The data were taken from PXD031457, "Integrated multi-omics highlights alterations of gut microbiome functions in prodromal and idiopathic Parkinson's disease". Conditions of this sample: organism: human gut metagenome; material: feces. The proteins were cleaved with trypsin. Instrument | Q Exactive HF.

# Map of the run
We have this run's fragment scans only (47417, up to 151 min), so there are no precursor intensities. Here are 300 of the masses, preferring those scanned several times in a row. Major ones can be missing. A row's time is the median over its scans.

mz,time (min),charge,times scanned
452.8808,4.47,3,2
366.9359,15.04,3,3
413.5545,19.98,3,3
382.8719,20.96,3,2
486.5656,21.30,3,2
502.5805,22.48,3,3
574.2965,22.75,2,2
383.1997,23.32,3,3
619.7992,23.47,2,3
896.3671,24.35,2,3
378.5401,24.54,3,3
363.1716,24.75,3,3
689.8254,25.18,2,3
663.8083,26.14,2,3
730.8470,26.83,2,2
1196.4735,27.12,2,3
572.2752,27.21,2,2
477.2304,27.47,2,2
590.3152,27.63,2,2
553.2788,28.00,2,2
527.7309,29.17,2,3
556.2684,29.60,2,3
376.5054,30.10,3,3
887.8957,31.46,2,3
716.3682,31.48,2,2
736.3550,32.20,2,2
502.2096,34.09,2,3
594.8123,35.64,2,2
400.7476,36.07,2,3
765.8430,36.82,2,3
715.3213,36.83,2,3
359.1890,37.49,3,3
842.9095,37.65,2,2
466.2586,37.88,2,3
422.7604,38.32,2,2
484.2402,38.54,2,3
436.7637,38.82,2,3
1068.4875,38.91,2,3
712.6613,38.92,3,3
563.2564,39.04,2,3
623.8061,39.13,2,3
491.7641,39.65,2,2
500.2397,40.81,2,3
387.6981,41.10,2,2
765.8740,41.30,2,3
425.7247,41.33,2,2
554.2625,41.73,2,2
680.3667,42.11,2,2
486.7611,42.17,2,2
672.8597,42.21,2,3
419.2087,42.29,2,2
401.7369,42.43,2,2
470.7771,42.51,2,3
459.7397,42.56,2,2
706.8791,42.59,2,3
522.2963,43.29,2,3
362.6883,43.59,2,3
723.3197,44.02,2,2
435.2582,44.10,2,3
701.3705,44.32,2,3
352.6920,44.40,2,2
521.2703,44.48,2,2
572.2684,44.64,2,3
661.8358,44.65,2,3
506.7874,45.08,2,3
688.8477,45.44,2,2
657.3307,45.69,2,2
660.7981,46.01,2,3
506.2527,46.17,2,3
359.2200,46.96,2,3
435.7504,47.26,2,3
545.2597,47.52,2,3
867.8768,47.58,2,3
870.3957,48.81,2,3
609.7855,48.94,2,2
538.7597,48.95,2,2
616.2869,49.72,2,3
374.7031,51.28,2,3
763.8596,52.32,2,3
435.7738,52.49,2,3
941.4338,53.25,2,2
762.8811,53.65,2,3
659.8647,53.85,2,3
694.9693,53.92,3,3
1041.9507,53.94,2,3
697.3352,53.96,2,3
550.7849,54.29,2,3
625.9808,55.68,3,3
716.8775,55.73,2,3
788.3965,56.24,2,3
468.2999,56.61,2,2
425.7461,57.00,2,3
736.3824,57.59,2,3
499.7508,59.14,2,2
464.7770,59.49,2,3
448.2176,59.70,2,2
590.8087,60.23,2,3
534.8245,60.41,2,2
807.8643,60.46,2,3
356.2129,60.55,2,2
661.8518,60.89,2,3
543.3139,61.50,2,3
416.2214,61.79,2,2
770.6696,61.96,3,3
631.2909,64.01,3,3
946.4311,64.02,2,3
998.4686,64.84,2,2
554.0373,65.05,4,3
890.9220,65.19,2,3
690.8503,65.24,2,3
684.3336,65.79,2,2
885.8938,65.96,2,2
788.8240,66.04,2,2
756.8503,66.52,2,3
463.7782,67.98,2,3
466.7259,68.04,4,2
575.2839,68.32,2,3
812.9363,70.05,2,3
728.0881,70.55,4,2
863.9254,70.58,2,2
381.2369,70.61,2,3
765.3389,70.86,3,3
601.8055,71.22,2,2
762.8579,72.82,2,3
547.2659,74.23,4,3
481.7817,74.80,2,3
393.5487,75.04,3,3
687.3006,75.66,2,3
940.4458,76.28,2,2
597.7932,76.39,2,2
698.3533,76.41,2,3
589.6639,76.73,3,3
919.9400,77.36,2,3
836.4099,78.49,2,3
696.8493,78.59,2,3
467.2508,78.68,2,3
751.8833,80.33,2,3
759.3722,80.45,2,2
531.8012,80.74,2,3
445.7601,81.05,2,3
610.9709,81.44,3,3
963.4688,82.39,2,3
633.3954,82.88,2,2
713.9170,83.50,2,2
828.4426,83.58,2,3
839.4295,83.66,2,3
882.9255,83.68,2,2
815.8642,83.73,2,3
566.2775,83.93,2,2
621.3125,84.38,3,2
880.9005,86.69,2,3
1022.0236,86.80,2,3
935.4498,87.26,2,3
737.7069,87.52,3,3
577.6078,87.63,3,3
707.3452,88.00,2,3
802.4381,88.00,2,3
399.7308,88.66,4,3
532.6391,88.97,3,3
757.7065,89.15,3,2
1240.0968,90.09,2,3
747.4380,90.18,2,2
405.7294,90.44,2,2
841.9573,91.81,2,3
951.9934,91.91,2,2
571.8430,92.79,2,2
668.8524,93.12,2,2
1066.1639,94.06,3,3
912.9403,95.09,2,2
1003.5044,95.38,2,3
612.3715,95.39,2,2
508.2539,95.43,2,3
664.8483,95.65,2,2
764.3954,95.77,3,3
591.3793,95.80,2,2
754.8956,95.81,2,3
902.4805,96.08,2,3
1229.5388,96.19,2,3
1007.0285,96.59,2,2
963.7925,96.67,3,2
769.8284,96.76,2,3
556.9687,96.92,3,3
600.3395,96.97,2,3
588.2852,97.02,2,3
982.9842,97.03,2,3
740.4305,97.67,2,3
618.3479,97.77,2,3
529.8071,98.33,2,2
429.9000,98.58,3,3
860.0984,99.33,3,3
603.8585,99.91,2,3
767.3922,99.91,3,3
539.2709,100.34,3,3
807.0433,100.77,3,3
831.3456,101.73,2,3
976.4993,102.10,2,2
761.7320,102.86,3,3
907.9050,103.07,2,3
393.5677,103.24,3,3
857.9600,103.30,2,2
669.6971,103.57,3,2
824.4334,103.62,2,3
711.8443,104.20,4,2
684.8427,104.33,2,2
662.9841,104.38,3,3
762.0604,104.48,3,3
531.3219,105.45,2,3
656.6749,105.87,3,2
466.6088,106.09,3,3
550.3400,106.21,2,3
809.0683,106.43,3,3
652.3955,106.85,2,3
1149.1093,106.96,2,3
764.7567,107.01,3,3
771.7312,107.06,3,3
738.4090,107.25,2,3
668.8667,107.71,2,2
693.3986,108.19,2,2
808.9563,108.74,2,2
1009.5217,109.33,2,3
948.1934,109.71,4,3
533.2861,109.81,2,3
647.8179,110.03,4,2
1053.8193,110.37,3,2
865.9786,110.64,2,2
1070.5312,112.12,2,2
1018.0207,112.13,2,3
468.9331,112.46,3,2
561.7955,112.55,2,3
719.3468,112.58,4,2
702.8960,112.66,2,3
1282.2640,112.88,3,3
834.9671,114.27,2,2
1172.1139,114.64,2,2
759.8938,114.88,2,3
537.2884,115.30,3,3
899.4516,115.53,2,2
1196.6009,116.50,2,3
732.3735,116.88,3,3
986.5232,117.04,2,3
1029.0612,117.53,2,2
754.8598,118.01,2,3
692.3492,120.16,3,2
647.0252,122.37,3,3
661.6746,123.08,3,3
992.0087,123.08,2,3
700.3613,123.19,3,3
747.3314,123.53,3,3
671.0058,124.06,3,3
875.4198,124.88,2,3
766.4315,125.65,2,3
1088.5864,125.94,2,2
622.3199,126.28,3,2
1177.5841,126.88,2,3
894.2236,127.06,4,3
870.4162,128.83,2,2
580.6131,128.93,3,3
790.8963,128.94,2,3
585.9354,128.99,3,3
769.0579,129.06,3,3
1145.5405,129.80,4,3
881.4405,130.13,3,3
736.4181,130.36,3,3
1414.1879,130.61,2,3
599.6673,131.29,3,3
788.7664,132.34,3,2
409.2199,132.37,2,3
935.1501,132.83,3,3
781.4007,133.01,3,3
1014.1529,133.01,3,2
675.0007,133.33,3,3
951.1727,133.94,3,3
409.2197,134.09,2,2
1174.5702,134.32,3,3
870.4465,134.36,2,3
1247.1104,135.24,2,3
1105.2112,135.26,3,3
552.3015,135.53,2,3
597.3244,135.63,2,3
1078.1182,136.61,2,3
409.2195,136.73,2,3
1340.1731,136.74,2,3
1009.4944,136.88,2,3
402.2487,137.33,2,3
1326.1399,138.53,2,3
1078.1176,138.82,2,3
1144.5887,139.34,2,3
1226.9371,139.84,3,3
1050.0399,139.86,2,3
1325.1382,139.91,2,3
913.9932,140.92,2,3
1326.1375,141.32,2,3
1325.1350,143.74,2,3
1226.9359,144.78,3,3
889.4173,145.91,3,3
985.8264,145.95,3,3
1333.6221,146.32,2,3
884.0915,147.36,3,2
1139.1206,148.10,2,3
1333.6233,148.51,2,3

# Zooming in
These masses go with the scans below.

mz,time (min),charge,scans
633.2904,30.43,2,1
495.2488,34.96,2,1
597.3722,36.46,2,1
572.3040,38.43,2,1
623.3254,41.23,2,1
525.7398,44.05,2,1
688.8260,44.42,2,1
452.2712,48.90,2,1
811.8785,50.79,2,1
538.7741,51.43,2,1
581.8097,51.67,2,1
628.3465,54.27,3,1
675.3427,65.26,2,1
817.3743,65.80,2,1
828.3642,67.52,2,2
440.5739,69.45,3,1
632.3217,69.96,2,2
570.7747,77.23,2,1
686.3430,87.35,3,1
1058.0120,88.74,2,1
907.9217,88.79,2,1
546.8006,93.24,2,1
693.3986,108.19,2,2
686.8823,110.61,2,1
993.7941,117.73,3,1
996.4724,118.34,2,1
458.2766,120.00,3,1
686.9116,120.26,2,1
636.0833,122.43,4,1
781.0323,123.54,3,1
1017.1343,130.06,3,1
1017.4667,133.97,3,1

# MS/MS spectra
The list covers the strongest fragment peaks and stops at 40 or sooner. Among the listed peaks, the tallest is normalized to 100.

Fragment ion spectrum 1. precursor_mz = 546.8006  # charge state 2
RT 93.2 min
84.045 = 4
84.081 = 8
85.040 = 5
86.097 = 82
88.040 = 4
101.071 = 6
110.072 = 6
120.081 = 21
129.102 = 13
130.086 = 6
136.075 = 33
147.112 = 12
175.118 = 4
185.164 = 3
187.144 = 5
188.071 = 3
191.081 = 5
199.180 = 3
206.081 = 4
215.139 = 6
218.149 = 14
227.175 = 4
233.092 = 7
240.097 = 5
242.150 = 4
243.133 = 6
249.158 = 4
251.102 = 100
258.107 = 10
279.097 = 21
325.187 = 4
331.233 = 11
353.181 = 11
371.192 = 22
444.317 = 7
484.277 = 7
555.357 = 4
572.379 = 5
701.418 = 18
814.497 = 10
Candidate: DYIEQLLAK
Reliability: 0.99
What each peak is:
  147.112 y_1
  218.149 y_2
  331.233 y_3
  444.317 y_4
  572.379 y_5
  701.418 y_6
  814.497 y_7
  279.097 b_2
  129.102 y_1-H2O
  130.086 y_1-NH3
  88.040 a_1
  251.102 a_2
  199.180 int(LL-CO)
  215.139 int(IE-CO)
  227.175 int(LL)
  240.097 int(EQ-H2O)
  242.150 int(QL)
  243.133 int(IE)
  258.107 int(EQ)
  353.181 int(IEQ-H2O)
  371.192 int(IEQ)
  484.277 int(IEQL)
  84.045 imm(E-H2O)
  84.081 imm(K-NH3)
  86.097 imm(L/I)
  101.071 imm(Q)
  136.075 imm(Y)

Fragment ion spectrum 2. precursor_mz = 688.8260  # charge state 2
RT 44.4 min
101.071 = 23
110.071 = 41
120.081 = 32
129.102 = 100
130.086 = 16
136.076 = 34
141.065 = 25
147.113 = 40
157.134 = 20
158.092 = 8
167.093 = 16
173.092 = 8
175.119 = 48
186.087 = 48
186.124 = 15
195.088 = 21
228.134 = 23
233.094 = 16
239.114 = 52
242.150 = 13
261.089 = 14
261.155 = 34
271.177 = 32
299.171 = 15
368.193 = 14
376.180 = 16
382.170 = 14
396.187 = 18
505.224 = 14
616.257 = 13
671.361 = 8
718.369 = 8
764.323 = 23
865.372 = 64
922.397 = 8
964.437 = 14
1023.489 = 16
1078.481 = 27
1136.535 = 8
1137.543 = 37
Candidate: GGAINVTMQEDNK
Reliability: 0.99
What each peak is:
  147.113 y_1
  261.155 y_2
  376.180 y_3
  505.224 y_4
  764.323 y_6
  865.372 y_7
  964.437 y_8
  1078.481 y_9
  186.087 b_3
  299.171 b_4
  129.102 y_1-H2O
  130.086 y_1-NH3
  616.257 y_5-NH3
  396.187 b_5-NH3
  158.092 a_3
  271.177 a_4
  242.150 int(GAI)
  101.071 imm(Q)

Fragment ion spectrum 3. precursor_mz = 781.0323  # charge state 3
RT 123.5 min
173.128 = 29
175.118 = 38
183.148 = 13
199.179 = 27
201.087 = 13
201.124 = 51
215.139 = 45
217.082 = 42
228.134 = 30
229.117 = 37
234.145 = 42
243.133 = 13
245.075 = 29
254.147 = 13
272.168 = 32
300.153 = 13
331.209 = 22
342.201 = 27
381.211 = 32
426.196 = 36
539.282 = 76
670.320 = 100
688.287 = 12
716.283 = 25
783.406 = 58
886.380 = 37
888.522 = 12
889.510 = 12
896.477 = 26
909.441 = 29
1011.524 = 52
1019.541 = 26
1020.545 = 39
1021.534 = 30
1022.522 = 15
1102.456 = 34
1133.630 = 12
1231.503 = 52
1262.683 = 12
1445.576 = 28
Candidate: GVC[Carbamidomethyl]DHFGLTDEVDLIMGTFSK
Reliability: 0.99
What each peak is:
  234.145 y_2
  381.211 y_3
  539.282 y_5
  670.320 y_6
  783.406 y_7
  896.477 y_8
  1011.524 y_9
  716.283 b_6
  886.380 b_8
  1102.456 b_10
  1231.503 b_11
  1445.576 b_13
  688.287 a_6
  201.124 int(EV-CO)
  215.139 int(LT)
  217.082 int(TD)
  229.117 int(EV)
  245.075 int(DE)
  342.201 int(DLI)

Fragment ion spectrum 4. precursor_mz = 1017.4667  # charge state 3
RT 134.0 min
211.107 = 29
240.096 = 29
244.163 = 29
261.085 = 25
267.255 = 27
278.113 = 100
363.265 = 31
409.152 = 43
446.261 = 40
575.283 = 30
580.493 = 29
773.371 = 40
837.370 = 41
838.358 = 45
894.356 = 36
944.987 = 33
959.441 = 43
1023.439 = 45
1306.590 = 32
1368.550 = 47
Candidate: YNMVQELVDGGTFLLNC[Carbamidomethyl]AWDM[Oxidation]EGLEK picked at isotope +2
Reliability: 0.60
Competing matches: something unlisted (0.40)
What each peak is:
  446.261 y_4
  837.370 y_7
  1023.439 y_8
  1368.550 y_11
  278.113 b_2
  409.152 b_3
  959.441 y_8-CH4SO
  261.085 b_2-NH3

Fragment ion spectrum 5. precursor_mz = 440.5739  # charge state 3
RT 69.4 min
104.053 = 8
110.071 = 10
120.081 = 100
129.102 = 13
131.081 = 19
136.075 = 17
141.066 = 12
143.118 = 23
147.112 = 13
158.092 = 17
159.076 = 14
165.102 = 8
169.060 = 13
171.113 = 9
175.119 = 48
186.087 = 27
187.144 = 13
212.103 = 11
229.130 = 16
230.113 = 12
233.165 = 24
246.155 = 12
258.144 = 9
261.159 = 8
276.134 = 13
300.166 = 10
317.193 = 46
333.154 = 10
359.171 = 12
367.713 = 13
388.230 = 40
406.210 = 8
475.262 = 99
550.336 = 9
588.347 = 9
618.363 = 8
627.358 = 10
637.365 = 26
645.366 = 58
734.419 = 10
Candidate: ANFQTIGLSAAAR
Reliability: 0.99
What each peak is:
  175.119 y_1
  246.155 y_2
  317.193 y_3
  388.230 y_4
  475.262 y_5
  588.347 y_6
  645.366 y_7
  186.087 b_2
  333.154 b_3
  229.130 y_2-NH3
  300.166 y_3-NH3
  627.358 y_7-H2O
  169.060 b_2-NH3
  158.092 a_2
  131.081 int(SA-CO)
  141.066 int(SA-H2O)
  143.118 int(IG-CO)
  159.076 int(SA)
  171.113 int(IG)
  212.103 int(QT-H2O)
  230.113 int(QT)
  258.144 int(GLS)
  276.134 int(FQ)
  120.081 imm(F)

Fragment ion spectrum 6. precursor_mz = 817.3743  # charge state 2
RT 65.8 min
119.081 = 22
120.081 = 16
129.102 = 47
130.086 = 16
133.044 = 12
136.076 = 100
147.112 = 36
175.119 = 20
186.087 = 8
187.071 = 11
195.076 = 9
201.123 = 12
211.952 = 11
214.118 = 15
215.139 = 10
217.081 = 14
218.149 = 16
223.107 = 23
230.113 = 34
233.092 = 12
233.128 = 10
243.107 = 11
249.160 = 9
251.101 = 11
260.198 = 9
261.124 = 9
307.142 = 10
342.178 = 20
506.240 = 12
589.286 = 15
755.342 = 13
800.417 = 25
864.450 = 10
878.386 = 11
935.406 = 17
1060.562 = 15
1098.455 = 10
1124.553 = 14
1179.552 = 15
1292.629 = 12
Candidate: YSSGDPYTLAM[Oxidation]VDAK
Reliability: 0.90
What each peak is:
  147.112 y_1
  218.149 y_2
  864.450 y_8
  1124.553 y_10
  251.101 b_2
  129.102 y_1-H2O
  130.086 y_1-NH3
  201.123 y_2-NH3
  1060.562 y_10-CH4SO
  233.092 b_2-H2O
  223.107 a_2
  136.076 imm(Y)

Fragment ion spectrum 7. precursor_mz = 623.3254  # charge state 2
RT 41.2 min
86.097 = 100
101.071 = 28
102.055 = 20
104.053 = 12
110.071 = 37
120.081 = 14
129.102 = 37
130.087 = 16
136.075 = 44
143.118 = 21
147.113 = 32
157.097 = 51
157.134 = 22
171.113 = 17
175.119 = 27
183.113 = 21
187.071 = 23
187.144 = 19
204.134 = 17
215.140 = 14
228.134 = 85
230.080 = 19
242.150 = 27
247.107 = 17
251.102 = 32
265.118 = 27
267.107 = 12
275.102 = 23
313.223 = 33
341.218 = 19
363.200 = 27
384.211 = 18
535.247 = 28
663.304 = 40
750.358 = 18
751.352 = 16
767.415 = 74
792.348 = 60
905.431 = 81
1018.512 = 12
Candidate: VGAILEQGDTSR
Reliability: 0.99
What each peak is:
  175.119 y_1
  363.200 y_3
  535.247 y_5
  663.304 y_6
  792.348 y_7
  905.431 y_8
  1018.512 y_9
  157.097 b_2
  228.134 b_3
  341.218 b_4
  129.102 a_2
  313.223 a_4
  242.150 int(GAI)
  86.097 imm(L/I)
  101.071 imm(Q)
  102.055 imm(E)

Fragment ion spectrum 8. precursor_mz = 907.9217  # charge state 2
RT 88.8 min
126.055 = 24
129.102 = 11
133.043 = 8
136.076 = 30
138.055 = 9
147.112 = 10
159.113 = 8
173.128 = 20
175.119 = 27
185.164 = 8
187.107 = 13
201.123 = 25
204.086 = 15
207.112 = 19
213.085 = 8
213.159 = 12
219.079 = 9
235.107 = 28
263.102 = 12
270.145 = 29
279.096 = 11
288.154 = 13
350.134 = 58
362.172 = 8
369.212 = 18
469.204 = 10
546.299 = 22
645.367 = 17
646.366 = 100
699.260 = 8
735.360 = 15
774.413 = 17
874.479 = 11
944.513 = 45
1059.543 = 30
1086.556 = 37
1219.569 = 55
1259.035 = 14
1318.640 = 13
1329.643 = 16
Candidate: AYDFVC[Carbamidomethyl]N[Deamidated]GIEVGGGSLR
Reliability: 0.99
What each peak is:
  175.119 y_1
  546.299 y_6
  645.367 y_7
  774.413 y_8
  944.513 y_10
  1059.543 y_11
  1219.569 y_12
  1318.640 y_13
  235.107 b_2
  350.134 b_3
  207.112 a_2
  173.128 int(SL-CO)
  201.123 int(SL)
  263.102 int(DF)
  279.096 int(YD)
  362.172 int(DFV)
  133.043 imm(C(cam))
  136.076 imm(Y)

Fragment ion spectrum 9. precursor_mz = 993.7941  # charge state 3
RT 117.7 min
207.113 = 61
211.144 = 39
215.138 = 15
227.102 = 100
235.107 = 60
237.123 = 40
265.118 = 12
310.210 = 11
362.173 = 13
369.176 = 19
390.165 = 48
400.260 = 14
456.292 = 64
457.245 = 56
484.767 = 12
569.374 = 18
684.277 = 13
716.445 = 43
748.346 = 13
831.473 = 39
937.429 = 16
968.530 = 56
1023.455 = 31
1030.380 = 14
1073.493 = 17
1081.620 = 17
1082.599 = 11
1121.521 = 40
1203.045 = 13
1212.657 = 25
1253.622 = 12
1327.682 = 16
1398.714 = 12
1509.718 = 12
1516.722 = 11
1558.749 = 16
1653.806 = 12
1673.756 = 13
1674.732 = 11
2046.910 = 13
Candidate: AYIPEYPVGDAEDC[Carbamidomethyl]ADMIHDFLPIAR picked at isotope +1
Reliability: 0.99
What each peak is:
  456.292 y_4
  569.374 y_5
  716.445 y_6
  831.473 y_7
  968.530 y_8
  484.767 y_8^2+
  1081.620 y_9
  1212.657 y_10
  1327.682 y_11
  1398.714 y_12
  1558.749 y_13
  1673.756 y_14
  937.429 y_16^2+
  1023.455 y_18^2+
  1121.521 y_20^2+
  1203.045 y_21^2+
  235.107 b_2
  207.113 a_2
  211.144 int(IP)
  227.102 int(PE)
  369.176 int(PVGD)
  390.165 int(PEY)

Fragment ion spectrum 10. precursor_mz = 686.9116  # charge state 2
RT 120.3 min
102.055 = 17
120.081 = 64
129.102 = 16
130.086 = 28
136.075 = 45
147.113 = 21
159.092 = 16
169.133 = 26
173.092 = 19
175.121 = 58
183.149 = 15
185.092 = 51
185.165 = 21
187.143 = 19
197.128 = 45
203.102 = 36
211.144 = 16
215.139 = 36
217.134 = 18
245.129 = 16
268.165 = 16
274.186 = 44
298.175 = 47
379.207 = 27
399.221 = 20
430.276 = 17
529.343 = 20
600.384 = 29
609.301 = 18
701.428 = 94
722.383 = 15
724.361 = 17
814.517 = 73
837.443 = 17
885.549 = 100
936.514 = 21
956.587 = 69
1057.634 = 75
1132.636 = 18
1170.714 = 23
Candidate: TTLTAAITAVLAAR
Reliability: 0.99
What each peak is:
  175.121 y_1
  430.276 y_4
  529.343 y_5
  600.384 y_6
  701.428 y_7
  814.517 y_8
  885.549 y_9
  956.587 y_10
  1057.634 y_11
  1170.714 y_12
  203.102 b_2
  185.092 b_2-H2O
  298.175 b_3-H2O
  399.221 b_4-H2O
  187.143 int(TL-CO)
  197.128 int(TL-H2O)
  215.139 int(TL)
Probably co-isolated: TADQGDLIIPVVITVYADR, 3+, precursor 687.04. Ions: b_2 173.092, y_6 724.361, y_7 837.443, y_8 936.514, y_10 1132.636

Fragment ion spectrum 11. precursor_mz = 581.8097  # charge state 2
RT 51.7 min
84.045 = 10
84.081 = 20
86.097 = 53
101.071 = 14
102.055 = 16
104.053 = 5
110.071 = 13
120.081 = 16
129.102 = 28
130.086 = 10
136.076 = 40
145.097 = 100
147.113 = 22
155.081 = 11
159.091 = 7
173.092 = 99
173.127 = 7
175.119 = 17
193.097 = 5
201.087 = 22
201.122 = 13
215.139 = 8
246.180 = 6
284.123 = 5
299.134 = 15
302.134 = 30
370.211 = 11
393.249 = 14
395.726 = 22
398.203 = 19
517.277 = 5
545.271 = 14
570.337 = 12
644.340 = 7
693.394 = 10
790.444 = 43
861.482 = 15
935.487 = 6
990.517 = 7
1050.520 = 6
Candidate: TAEAPSNVFVK
Reliability: 0.99
What each peak is:
  147.113 y_1
  246.180 y_2
  393.249 y_3
  693.394 y_6
  790.444 y_7
  395.726 y_7^2+
  861.482 y_8
  990.517 y_9
  173.092 b_2
  302.134 b_3
  129.102 y_1-H2O
  130.086 y_1-NH3
  155.081 b_2-H2O
  284.123 b_3-H2O
  145.097 a_2
  201.087 int(AE)
  299.134 int(PSN)
  398.203 int(PSNV)
  545.271 int(PSNVF)
  644.340 int(PSNVFV)
  84.045 imm(E-H2O)
  84.081 imm(K-NH3)
  102.055 imm(E)
  120.081 imm(F)

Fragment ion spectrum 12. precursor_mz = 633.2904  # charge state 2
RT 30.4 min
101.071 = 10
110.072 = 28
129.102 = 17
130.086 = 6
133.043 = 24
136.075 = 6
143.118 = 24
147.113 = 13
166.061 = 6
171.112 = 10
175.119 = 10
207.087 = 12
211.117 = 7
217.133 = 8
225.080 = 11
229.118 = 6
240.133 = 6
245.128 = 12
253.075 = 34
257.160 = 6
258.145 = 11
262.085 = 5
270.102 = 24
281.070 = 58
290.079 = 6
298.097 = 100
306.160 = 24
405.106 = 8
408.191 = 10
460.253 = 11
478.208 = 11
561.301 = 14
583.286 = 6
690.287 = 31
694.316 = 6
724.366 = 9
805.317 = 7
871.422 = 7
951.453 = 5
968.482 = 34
Candidate: C[Carbamidomethyl]HPFYTGQQK
Reliability: 0.99
What each peak is:
  147.113 y_1
  460.253 y_4
  561.301 y_5
  724.366 y_6
  871.422 y_7
  968.482 y_8
  298.097 b_2
  129.102 y_1-H2O
  130.086 y_1-NH3
  257.160 y_2-H2O
  258.145 y_2-NH3
  951.453 y_8-NH3
  133.043 a_1
  270.102 a_2
  217.133 int(PF-CO)
  245.128 int(PF)
  408.191 int(PFY)
  694.316 int(PFYTGQ)
  101.071 imm(Q)
  110.072 imm(H)
  136.075 imm(Y)

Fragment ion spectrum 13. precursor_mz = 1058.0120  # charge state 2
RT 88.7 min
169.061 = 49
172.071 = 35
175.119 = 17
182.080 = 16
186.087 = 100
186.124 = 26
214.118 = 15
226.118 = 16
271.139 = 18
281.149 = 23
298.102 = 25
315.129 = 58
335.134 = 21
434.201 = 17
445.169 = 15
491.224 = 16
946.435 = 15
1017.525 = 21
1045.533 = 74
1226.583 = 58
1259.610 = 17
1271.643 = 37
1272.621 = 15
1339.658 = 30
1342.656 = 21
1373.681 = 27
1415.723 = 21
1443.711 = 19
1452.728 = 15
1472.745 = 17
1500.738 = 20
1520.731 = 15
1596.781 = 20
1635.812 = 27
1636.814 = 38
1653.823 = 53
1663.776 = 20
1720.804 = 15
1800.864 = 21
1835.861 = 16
Candidate: GQEFGGSLIRPEATGYGNVY
Reliability: 0.99
What each peak is:
  182.080 y_1
  281.149 y_2
  1226.583 y_11
  1339.658 y_12
  1452.728 y_13
  1596.781 y_15
  1653.823 y_16
  1800.864 y_17
  186.087 b_2
  315.129 b_3
  1045.533 b_10
  1271.643 b_12
  1342.656 b_13
  1443.711 b_14
  1500.738 b_15
  1663.776 b_16
  1720.804 b_17
  434.201 y_4-H2O
  1635.812 y_16-H2O
  1636.814 y_16-NH3
  169.061 b_2-NH3
  298.102 b_3-NH3
  445.169 b_4-NH3
  1415.723 a_14
  1472.745 a_15
  172.071 int(GN)
  186.124 int(NV-CO)
  214.118 int(NV)
  271.139 int(GNV)
  335.134 int(YGN)

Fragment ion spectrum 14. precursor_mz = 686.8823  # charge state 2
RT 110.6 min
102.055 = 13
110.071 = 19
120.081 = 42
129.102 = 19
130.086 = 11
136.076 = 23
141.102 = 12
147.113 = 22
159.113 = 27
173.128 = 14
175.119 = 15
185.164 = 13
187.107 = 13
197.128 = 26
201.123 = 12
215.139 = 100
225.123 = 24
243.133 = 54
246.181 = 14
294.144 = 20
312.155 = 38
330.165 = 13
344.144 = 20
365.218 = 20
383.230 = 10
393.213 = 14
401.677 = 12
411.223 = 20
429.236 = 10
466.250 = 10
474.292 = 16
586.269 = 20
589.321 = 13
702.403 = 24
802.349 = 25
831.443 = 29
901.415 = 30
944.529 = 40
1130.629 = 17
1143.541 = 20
Candidate: ELSVLELN[Deamidated]DLVK
Reliability: 0.99
What each peak is:
  147.113 y_1
  246.181 y_2
  474.292 y_4
  589.321 y_5
  702.403 y_6
  831.443 y_7
  944.529 y_8
  1130.629 y_10
  243.133 b_2
  330.165 b_3
  429.236 b_4
  129.102 y_1-H2O
  130.086 y_1-NH3
  225.123 b_2-H2O
  312.155 b_3-H2O
  411.223 b_4-H2O
  102.055 a_1
  215.139 a_2
  159.113 int(SV-CO)
  173.128 int(LS-CO)
  187.107 int(SV)
  201.123 int(LS)
  344.144 int(LN[Deamidated]D)

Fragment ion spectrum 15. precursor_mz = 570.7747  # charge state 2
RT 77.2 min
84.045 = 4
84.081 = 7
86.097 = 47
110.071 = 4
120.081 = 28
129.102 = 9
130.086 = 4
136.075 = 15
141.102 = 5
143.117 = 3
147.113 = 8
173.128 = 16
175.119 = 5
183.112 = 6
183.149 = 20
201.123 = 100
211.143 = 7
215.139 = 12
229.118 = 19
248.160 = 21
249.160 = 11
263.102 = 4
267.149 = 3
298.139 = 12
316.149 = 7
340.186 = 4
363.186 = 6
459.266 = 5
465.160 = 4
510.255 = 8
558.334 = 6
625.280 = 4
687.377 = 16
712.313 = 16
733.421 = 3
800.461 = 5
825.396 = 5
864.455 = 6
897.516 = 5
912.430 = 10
Candidate: DLSLSDFDTK
Reliability: 0.99
What each peak is:
  147.113 y_1
  248.160 y_2
  363.186 y_3
  510.255 y_4
  625.280 y_5
  712.313 y_6
  825.396 y_7
  912.430 y_8
  229.118 b_2
  316.149 b_3
  129.102 y_1-H2O
  130.086 y_1-NH3
  298.139 b_3-H2O
  201.123 a_2
  263.102 int(DF)
  465.160 int(SDFD)
  84.081 imm(K-NH3)
  86.097 imm(L/I)
  120.081 imm(F)

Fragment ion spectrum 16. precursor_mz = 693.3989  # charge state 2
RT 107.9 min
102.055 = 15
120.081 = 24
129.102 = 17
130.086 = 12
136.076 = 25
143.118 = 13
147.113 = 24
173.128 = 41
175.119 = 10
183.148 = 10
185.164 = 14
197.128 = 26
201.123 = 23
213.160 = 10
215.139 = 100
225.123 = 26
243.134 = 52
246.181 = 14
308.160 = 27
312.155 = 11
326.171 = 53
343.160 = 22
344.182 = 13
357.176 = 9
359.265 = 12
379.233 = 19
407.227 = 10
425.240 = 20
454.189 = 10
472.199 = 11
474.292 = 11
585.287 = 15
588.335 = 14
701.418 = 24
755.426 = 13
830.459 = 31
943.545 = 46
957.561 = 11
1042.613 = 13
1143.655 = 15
Candidate: no confident match

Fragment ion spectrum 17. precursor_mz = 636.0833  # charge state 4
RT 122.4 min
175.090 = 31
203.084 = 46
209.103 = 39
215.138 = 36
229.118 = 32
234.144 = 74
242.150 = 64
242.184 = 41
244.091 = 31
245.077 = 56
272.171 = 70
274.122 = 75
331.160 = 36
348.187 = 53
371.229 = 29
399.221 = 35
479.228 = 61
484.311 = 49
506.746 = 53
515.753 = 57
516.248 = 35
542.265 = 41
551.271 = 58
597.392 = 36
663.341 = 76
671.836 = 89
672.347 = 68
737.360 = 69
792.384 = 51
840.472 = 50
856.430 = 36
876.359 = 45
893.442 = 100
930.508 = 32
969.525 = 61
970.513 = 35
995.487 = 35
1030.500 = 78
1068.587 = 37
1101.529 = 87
Candidate: IKELLQDEVMAAVAHTEALMNSK
Reliability: 0.99
What each peak is:
  234.144 y_2
  348.187 y_3
  479.228 y_4
  663.341 y_6
  792.384 y_7
  893.442 y_8
  1030.500 y_9
  515.753 y_9^2+
  1101.529 y_10
  551.271 y_10^2+
  671.836 y_13^2+
  737.360 y_14^2+
  242.184 b_2
  371.229 b_3
  484.311 b_4
  597.392 b_5
  840.472 b_7
  969.525 b_8
  1068.587 b_9
  331.160 y_3-NH3
  506.746 y_9-H2O^2+
  542.265 y_10-H2O^2+
  175.090 int(MA-CO)
  203.084 int(MA)
  209.103 int(AH)
  229.118 int(EV)
  242.150 int(LQ)
  244.091 int(QD)
  245.077 int(DE)
  274.122 int(MAA)

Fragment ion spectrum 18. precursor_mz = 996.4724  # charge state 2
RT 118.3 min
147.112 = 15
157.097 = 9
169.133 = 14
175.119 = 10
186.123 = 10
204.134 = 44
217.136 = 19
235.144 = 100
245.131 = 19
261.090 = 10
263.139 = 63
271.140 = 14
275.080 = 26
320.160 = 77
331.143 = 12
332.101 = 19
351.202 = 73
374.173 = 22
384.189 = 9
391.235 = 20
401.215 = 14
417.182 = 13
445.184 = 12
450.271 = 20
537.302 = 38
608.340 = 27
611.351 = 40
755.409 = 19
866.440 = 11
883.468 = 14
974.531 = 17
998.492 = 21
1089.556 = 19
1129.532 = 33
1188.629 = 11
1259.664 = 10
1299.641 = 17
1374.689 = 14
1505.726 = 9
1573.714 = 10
Candidate: YVGVNC[Carbamidomethyl]GIMDQFASVFGK
Reliability: 0.99
What each peak is:
  147.112 y_1
  204.134 y_2
  351.202 y_3
  450.271 y_4
  537.302 y_5
  608.340 y_6
  755.409 y_7
  883.468 y_8
  998.492 y_9
  1129.532 y_10
  1299.641 y_12
  1573.714 y_14
  263.139 b_2
  320.160 b_3
  186.123 y_2-H2O
  866.440 y_8-NH3
  245.131 b_2-H2O
  401.215 b_4-H2O
  235.144 a_2
  157.097 int(VG)
  271.140 int(GVN)
  275.080 int(NC[Carbamidomethyl])
  331.143 int(C[Carbamidomethyl]GI)
  332.101 int(NC[Carbamidomethyl]G)
  417.182 int(GIMD)
  445.184 int(NC[Carbamidomethyl]GI)

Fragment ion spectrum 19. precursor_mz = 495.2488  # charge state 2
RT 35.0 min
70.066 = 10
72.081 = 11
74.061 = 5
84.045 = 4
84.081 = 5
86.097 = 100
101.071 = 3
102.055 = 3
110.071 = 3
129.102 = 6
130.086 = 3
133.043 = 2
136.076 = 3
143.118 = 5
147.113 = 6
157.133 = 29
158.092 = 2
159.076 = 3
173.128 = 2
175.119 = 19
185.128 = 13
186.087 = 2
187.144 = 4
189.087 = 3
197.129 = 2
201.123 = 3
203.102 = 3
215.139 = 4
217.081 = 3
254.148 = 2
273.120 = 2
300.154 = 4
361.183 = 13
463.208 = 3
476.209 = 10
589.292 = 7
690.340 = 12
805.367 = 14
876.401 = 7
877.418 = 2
Candidate: LADTLDADR
Reliability: 0.99
What each peak is:
  175.119 y_1
  361.183 y_3
  476.209 y_4
  589.292 y_5
  690.340 y_6
  805.367 y_7
  876.401 y_8
  185.128 b_2
  300.154 b_3
  158.092 y_1-NH3
  273.120 y_2-NH3
  157.133 a_2
  187.144 int(TL-CO)
  189.087 int(DT-CO)
  197.129 int(TL-H2O)
  215.139 int(TL)
  217.081 int(DT)
  74.061 imm(T)
  86.097 imm(L/I)

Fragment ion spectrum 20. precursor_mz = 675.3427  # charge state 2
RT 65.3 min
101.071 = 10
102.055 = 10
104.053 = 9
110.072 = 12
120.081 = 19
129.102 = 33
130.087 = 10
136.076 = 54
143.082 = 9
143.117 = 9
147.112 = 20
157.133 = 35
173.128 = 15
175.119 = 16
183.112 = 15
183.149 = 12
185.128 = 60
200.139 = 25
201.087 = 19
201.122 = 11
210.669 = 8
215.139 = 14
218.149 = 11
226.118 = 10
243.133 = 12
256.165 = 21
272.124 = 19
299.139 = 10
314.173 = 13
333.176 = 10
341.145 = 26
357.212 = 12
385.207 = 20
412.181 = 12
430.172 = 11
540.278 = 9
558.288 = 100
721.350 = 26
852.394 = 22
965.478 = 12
Candidate: IAAEIMYPGADAK
Reliability: 0.99
What each peak is:
  147.112 y_1
  218.149 y_2
  333.176 y_3
  558.288 y_6
  721.350 y_7
  852.394 y_8
  965.478 y_9
  185.128 b_2
  256.165 b_3
  385.207 b_4
  129.102 y_1-H2O
  130.087 y_1-NH3
  200.139 y_2-H2O
  201.122 y_2-NH3
  540.278 y_6-H2O
  157.133 a_2
  357.212 a_4
  143.082 int(AA)
  201.087 int(AE)
  215.139 int(EI-CO)
  226.118 int(PGA)
  243.133 int(EI)
  272.124 int(AAE)
  314.173 int(AEI)
  341.145 int(PGAD)
  412.181 int(PGADA)
  102.055 imm(E)
  104.053 imm(M)
  136.076 imm(Y)

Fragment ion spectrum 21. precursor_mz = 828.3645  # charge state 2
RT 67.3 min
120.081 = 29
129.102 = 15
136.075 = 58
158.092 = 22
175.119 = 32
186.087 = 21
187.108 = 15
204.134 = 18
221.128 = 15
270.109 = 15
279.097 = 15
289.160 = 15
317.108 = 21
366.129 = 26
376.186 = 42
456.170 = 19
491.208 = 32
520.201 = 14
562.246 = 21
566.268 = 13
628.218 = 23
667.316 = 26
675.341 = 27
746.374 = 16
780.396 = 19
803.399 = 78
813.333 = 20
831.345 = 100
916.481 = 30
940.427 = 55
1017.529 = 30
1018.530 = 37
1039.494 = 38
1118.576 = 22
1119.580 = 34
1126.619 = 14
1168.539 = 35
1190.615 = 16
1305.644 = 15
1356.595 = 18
Candidate: NANGMEVC[Carbamidomethyl]LTNYGGR
Reliability: 0.99
What each peak is:
  175.119 y_1
  289.160 y_3
  566.268 y_5
  667.316 y_6
  780.396 y_7
  940.427 y_8
  1039.494 y_9
  1168.539 y_10
  1356.595 y_12
  186.087 b_2
  158.092 a_2
  136.075 imm(Y)

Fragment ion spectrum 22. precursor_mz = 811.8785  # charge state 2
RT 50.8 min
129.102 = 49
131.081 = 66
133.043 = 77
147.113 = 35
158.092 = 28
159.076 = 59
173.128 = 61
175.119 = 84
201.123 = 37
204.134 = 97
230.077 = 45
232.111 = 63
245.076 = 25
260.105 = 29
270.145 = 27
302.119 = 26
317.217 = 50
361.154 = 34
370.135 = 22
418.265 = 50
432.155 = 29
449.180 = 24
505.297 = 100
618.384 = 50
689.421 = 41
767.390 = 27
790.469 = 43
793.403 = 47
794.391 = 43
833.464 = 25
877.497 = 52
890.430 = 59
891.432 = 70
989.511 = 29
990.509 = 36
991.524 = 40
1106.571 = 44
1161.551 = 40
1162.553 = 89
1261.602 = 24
Candidate: SAGGDEDNSTALSTLGK
Reliability: 0.99
What each peak is:
  147.113 y_1
  204.134 y_2
  317.217 y_3
  418.265 y_4
  505.297 y_5
  618.384 y_6
  689.421 y_7
  790.469 y_8
  877.497 y_9
  1106.571 y_11
  159.076 b_2
  129.102 y_1-H2O
  370.135 b_5-H2O
  131.081 a_2
  230.077 int(GGD)

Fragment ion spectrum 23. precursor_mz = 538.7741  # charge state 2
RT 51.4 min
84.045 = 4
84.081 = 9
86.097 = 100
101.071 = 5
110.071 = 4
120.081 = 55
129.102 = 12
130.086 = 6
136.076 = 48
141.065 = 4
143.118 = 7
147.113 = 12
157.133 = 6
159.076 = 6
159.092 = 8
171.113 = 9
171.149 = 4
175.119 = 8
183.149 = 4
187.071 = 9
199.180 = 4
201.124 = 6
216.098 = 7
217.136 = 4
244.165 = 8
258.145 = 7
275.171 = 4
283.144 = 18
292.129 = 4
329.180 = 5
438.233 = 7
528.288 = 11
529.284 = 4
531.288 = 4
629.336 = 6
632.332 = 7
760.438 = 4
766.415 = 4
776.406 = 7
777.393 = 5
Candidate: FYNTLYQK
Reliability: 0.70
Competing matches: something unlisted (0.30)
What each peak is:
  147.113 y_1
  275.171 y_2
  438.233 y_3
  766.415 y_6
  129.102 y_1-H2O
  130.086 y_1-NH3
  258.145 y_2-NH3
  283.144 a_2
  216.098 int(NT)
  292.129 int(YQ)
  329.180 int(NTL)
  84.045 imm(Q-NH3)
  84.081 imm(K-NH3)
  86.097 imm(L/I)
  101.071 imm(Q)
  120.081 imm(F)
  136.076 imm(Y)

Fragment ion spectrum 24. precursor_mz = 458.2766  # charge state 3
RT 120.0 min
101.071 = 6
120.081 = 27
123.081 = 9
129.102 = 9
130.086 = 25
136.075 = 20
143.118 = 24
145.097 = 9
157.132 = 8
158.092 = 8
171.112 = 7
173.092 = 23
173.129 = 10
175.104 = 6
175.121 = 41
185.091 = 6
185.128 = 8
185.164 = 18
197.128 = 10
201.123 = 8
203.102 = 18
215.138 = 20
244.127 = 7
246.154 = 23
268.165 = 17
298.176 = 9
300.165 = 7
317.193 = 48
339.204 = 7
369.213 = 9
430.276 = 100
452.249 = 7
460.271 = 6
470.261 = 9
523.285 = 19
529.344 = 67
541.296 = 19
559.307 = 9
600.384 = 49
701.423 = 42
The same neutral mass as scan 10, at another charge and at about the same time. The peaks in common include scan 10's b_2, y_1, y_4, y_5, y_6 and y_7.
Candidate: TTLTAAITAVLAAR
Reliability: 0.99
What each peak is:
  175.121 y_1
  246.154 y_2
  317.193 y_3
  430.276 y_4
  529.344 y_5
  600.384 y_6
  701.423 y_7
  203.102 b_2
  559.307 b_6
  158.092 y_1-NH3
  300.165 y_3-NH3
  185.091 b_2-H2O
  298.176 b_3-H2O
  470.261 b_5-H2O
  541.296 b_6-H2O
  143.118 int(AV-CO)
  145.097 int(TA-CO)
  157.132 int(AI-CO)
  171.112 int(AV)
  173.092 int(TA)
  185.128 int(AI)
  197.128 int(TL-H2O)
  215.138 int(TL)
  244.127 int(TAA)

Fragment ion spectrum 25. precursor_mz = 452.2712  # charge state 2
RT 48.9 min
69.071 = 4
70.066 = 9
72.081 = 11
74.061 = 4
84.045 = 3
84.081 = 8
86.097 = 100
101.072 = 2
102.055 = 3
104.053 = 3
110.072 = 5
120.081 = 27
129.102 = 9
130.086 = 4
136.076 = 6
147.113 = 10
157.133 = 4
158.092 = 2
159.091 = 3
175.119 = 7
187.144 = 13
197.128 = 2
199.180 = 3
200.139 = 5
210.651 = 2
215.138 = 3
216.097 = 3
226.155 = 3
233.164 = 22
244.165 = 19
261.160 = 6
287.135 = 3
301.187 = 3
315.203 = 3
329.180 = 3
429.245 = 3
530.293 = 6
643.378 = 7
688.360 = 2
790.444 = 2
Candidate: IFITNAPK
Reliability: 0.90
What each peak is:
  147.113 y_1
  244.165 y_2
  315.203 y_3
  429.245 y_4
  530.293 y_5
  643.378 y_6
  790.444 y_7
  261.160 b_2
  129.102 y_1-H2O
  130.086 y_1-NH3
  226.155 y_2-H2O
  233.164 a_2
  187.144 int(IT-CO)
  197.128 int(IT-H2O)
  215.138 int(IT)
  216.097 int(TN)
  287.135 int(TNA)
  329.180 int(ITN)
  70.066 imm(P)
  74.061 imm(T)
  84.081 imm(K-NH3)
  86.097 imm(L/I)
  120.081 imm(F)

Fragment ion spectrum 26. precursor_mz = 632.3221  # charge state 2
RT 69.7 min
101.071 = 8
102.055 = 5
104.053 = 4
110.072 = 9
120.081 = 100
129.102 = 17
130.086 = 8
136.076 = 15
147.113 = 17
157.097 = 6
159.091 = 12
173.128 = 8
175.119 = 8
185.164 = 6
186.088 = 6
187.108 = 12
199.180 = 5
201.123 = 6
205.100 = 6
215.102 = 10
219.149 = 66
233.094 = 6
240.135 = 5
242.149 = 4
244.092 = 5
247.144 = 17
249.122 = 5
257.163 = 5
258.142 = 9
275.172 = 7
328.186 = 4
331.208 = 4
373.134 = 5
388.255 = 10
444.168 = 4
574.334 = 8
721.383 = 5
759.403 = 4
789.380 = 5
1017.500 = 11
Candidate: FVANEEWLQK
Reliability: 0.99
What each peak is:
  147.113 y_1
  275.172 y_2
  388.255 y_3
  574.334 y_4
  1017.500 y_8
  247.144 b_2
  129.102 y_1-H2O
  130.086 y_1-NH3
  257.163 y_2-H2O
  258.142 y_2-NH3
  219.149 a_2
  186.088 int(AN)
  242.149 int(LQ)
  244.092 int(NE)
  373.134 int(NEE)
  101.071 imm(Q)
  102.055 imm(E)
  120.081 imm(F)
  159.091 imm(W)

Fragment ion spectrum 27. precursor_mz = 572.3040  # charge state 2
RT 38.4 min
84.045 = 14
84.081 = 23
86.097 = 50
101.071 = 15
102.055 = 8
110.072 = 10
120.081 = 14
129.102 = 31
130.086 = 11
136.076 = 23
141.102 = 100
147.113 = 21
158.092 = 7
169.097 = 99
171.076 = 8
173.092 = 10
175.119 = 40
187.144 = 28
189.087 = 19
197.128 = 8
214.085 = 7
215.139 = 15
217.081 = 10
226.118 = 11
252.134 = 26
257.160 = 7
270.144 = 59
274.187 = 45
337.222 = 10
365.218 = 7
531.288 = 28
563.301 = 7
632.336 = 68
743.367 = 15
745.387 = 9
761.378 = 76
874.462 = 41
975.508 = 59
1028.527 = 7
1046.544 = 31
Candidate: PATLETGAEVR
Reliability: 0.99
What each peak is:
  175.119 y_1
  274.187 y_2
  531.288 y_5
  632.336 y_6
  761.378 y_7
  874.462 y_8
  975.508 y_9
  1046.544 y_10
  169.097 b_2
  270.144 b_3
  158.092 y_1-NH3
  257.160 y_2-NH3
  743.367 y_7-H2O
  1028.527 y_10-H2O
  252.134 b_3-H2O
  365.218 b_4-H2O
  141.102 a_2
  563.301 precursor-H2O^2+
  173.092 int(AT)
  187.144 int(TL-CO)
  197.128 int(TL-H2O)
  215.139 int(TL)
  84.045 imm(E-H2O)
  86.097 imm(L/I)
  102.055 imm(E)

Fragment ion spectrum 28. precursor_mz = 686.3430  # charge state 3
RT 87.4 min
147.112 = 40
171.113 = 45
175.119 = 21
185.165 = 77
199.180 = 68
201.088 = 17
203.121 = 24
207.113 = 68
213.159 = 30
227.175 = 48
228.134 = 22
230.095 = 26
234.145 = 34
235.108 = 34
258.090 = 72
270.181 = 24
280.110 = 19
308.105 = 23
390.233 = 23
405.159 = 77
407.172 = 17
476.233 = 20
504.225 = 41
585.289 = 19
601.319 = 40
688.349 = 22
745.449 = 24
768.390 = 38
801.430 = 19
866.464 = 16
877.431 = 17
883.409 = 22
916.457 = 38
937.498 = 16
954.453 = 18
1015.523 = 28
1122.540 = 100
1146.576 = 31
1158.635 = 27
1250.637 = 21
Candidate: IGMPC[Carbamidomethyl]FVKPAADGSSFGVSK picked at isotope +2
Reliability: 0.99
What each peak is:
  147.112 y_1
  234.145 y_2
  390.233 y_4
  768.390 y_8
  883.409 y_9
  954.453 y_10
  1122.540 y_12
  1250.637 y_13
  877.431 y_17^2+
  585.289 y_17^3+
  171.113 b_2
  405.159 int(PC[Carbamidomethyl]F)
  407.172 int(C[Carbamidomethyl]FV)
  504.225 int(PC[Carbamidomethyl]FV)

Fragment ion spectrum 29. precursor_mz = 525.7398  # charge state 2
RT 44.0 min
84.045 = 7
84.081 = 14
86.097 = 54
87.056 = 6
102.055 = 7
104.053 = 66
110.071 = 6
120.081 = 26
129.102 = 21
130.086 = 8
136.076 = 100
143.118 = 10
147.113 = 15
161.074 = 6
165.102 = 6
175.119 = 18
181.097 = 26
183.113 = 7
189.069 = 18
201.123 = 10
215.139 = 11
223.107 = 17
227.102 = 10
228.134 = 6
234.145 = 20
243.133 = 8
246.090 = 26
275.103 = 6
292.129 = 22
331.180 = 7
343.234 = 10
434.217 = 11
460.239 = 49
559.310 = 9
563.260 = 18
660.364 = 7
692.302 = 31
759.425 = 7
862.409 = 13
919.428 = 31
Candidate: MGGLEEMQR
Reliability: 0.99
What each peak is:
  175.119 y_1
  434.217 y_3
  563.260 y_4
  692.302 y_5
  862.409 y_7
  919.428 y_8
  189.069 b_2
  246.090 b_3
  161.074 a_2
  228.134 int(GGL)
  84.045 imm(E-H2O)
  86.097 imm(L/I)
  102.055 imm(E)
  104.053 imm(M)

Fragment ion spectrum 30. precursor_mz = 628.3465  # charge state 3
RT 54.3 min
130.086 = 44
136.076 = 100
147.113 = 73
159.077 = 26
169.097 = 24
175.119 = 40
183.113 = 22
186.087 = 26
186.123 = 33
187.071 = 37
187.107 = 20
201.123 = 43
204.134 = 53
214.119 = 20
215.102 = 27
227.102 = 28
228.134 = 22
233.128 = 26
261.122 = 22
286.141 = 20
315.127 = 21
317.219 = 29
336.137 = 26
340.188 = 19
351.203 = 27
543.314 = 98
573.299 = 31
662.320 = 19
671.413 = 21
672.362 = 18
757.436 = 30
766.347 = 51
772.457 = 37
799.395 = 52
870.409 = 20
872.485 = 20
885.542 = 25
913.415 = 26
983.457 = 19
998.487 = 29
Candidate: KGEQLGADAQLTKPEIGK
Reliability: 0.99
What each peak is:
  147.113 y_1
  204.134 y_2
  317.219 y_3
  543.314 y_5
  671.413 y_6
  772.457 y_7
  885.542 y_8
  186.123 b_2
  799.395 b_8
  998.487 b_10
  130.086 y_1-NH3
  187.107 y_2-NH3
  169.097 b_2-NH3
  159.077 int(GE-CO)
  187.071 int(GE)
  227.102 int(PE)
  340.188 int(PEI)

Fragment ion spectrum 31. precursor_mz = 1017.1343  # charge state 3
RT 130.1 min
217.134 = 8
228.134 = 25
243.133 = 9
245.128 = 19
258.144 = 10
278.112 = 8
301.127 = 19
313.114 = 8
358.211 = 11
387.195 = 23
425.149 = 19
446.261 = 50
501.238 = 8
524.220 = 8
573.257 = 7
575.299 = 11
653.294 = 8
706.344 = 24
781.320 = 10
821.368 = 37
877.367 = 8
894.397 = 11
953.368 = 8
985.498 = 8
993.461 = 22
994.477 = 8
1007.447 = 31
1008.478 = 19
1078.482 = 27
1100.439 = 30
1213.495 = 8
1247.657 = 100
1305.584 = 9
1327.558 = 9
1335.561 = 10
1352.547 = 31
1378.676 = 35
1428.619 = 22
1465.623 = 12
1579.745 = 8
Candidate: YNM[Oxidation]VQELVDGGTFLLNC[Carbamidomethyl]AWDMEGLEK picked at isotope +1
Reliability: 0.99
What each peak is:
  446.261 y_4
  575.299 y_5
  706.344 y_6
  821.368 y_7
  1007.447 y_8
  1078.482 y_9
  1352.547 y_11
  1465.623 y_12
  278.112 b_2
  425.149 b_3
  524.220 b_4
  781.320 b_6
  894.397 b_7
  993.461 b_8
  258.144 y_2-H2O
  1335.561 y_11-NH3
  877.367 b_7-NH3
  1305.584 b_12-H2O
  228.134 int(VQ)
  243.133 int(EL)

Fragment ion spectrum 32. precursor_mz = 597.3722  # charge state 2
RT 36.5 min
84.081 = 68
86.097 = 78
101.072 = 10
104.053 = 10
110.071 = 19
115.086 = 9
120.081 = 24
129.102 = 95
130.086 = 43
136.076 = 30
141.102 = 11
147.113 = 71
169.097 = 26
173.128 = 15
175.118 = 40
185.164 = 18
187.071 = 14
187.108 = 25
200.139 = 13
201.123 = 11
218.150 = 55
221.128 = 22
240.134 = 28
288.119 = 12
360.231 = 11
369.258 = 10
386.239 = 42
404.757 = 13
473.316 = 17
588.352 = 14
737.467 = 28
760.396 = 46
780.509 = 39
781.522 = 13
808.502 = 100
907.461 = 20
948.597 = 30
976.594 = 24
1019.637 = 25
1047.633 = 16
Candidate: IVRPISAAPAAK
Reliability: 0.90
What each peak is:
  147.113 y_1
  218.150 y_2
  386.239 y_4
  369.258 b_3
  737.467 b_7
  808.502 b_8
  404.757 b_8^2+
  976.594 b_10
  1047.633 b_11
  129.102 y_1-H2O
  130.086 y_1-NH3
  200.139 y_2-H2O
  201.123 y_2-NH3
  360.231 b_7-H2O^2+
  185.164 a_2
  780.509 a_8
  948.597 a_10
  1019.637 a_11
  141.102 int(AP-CO)
  169.097 int(AP)
  240.134 int(AAP)
  84.081 imm(K-NH3)
  86.097 imm(L/I)

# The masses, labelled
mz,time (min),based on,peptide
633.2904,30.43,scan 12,C[Carbamidomethyl]HPFYTGQQK
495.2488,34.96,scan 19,LADTLDADR
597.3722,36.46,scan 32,IVRPISAAPAAK
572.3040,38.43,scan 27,PATLETGAEVR
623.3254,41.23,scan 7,VGAILEQGDTSR
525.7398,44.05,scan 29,MGGLEEMQR
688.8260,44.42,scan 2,GGAINVTMQEDNK
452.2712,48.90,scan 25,IFITNAPK
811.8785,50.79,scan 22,SAGGDEDNSTALSTLGK
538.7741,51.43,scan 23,FYNTLYQK (uncertain)
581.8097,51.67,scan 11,TAEAPSNVFVK
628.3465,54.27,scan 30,KGEQLGADAQLTKPEIGK
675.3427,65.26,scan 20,IAAEIMYPGADAK
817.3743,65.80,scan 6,YSSGDPYTLAM[Oxidation]VDAK
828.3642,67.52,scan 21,NANGMEVC[Carbamidomethyl]LTNYGGR
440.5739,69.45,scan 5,ANFQTIGLSAAAR
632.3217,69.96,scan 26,FVANEEWLQK
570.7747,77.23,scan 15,DLSLSDFDTK
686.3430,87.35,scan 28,IGMPC[Carbamidomethyl]FVKPAADGSSFGVSK picked at isotope +2
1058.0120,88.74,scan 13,GQEFGGSLIRPEATGYGNVY
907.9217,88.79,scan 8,AYDFVC[Carbamidomethyl]N[Deamidated]GIEVGGGSLR
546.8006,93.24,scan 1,DYIEQLLAK
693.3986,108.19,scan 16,unassigned
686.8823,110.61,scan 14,ELSVLELN[Deamidated]DLVK
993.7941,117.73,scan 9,AYIPEYPVGDAEDC[Carbamidomethyl]ADMIHDFLPIAR picked at isotope +1
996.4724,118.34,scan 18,YVGVNC[Carbamidomethyl]GIMDQFASVFGK
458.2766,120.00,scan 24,TTLTAAITAVLAAR
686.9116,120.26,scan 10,TTLTAAITAVLAAR
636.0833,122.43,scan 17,IKELLQDEVMAAVAHTEALMNSK
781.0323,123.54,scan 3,GVC[Carbamidomethyl]DHFGLTDEVDLIMGTFSK
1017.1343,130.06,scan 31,YNM[Oxidation]VQELVDGGTFLLNC[Carbamidomethyl]AWDMEGLEK picked at isotope +1
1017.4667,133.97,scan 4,YNMVQELVDGGTFLLNC[Carbamidomethyl]AWDM[Oxidation]EGLEK picked at isotope +2 (uncertain)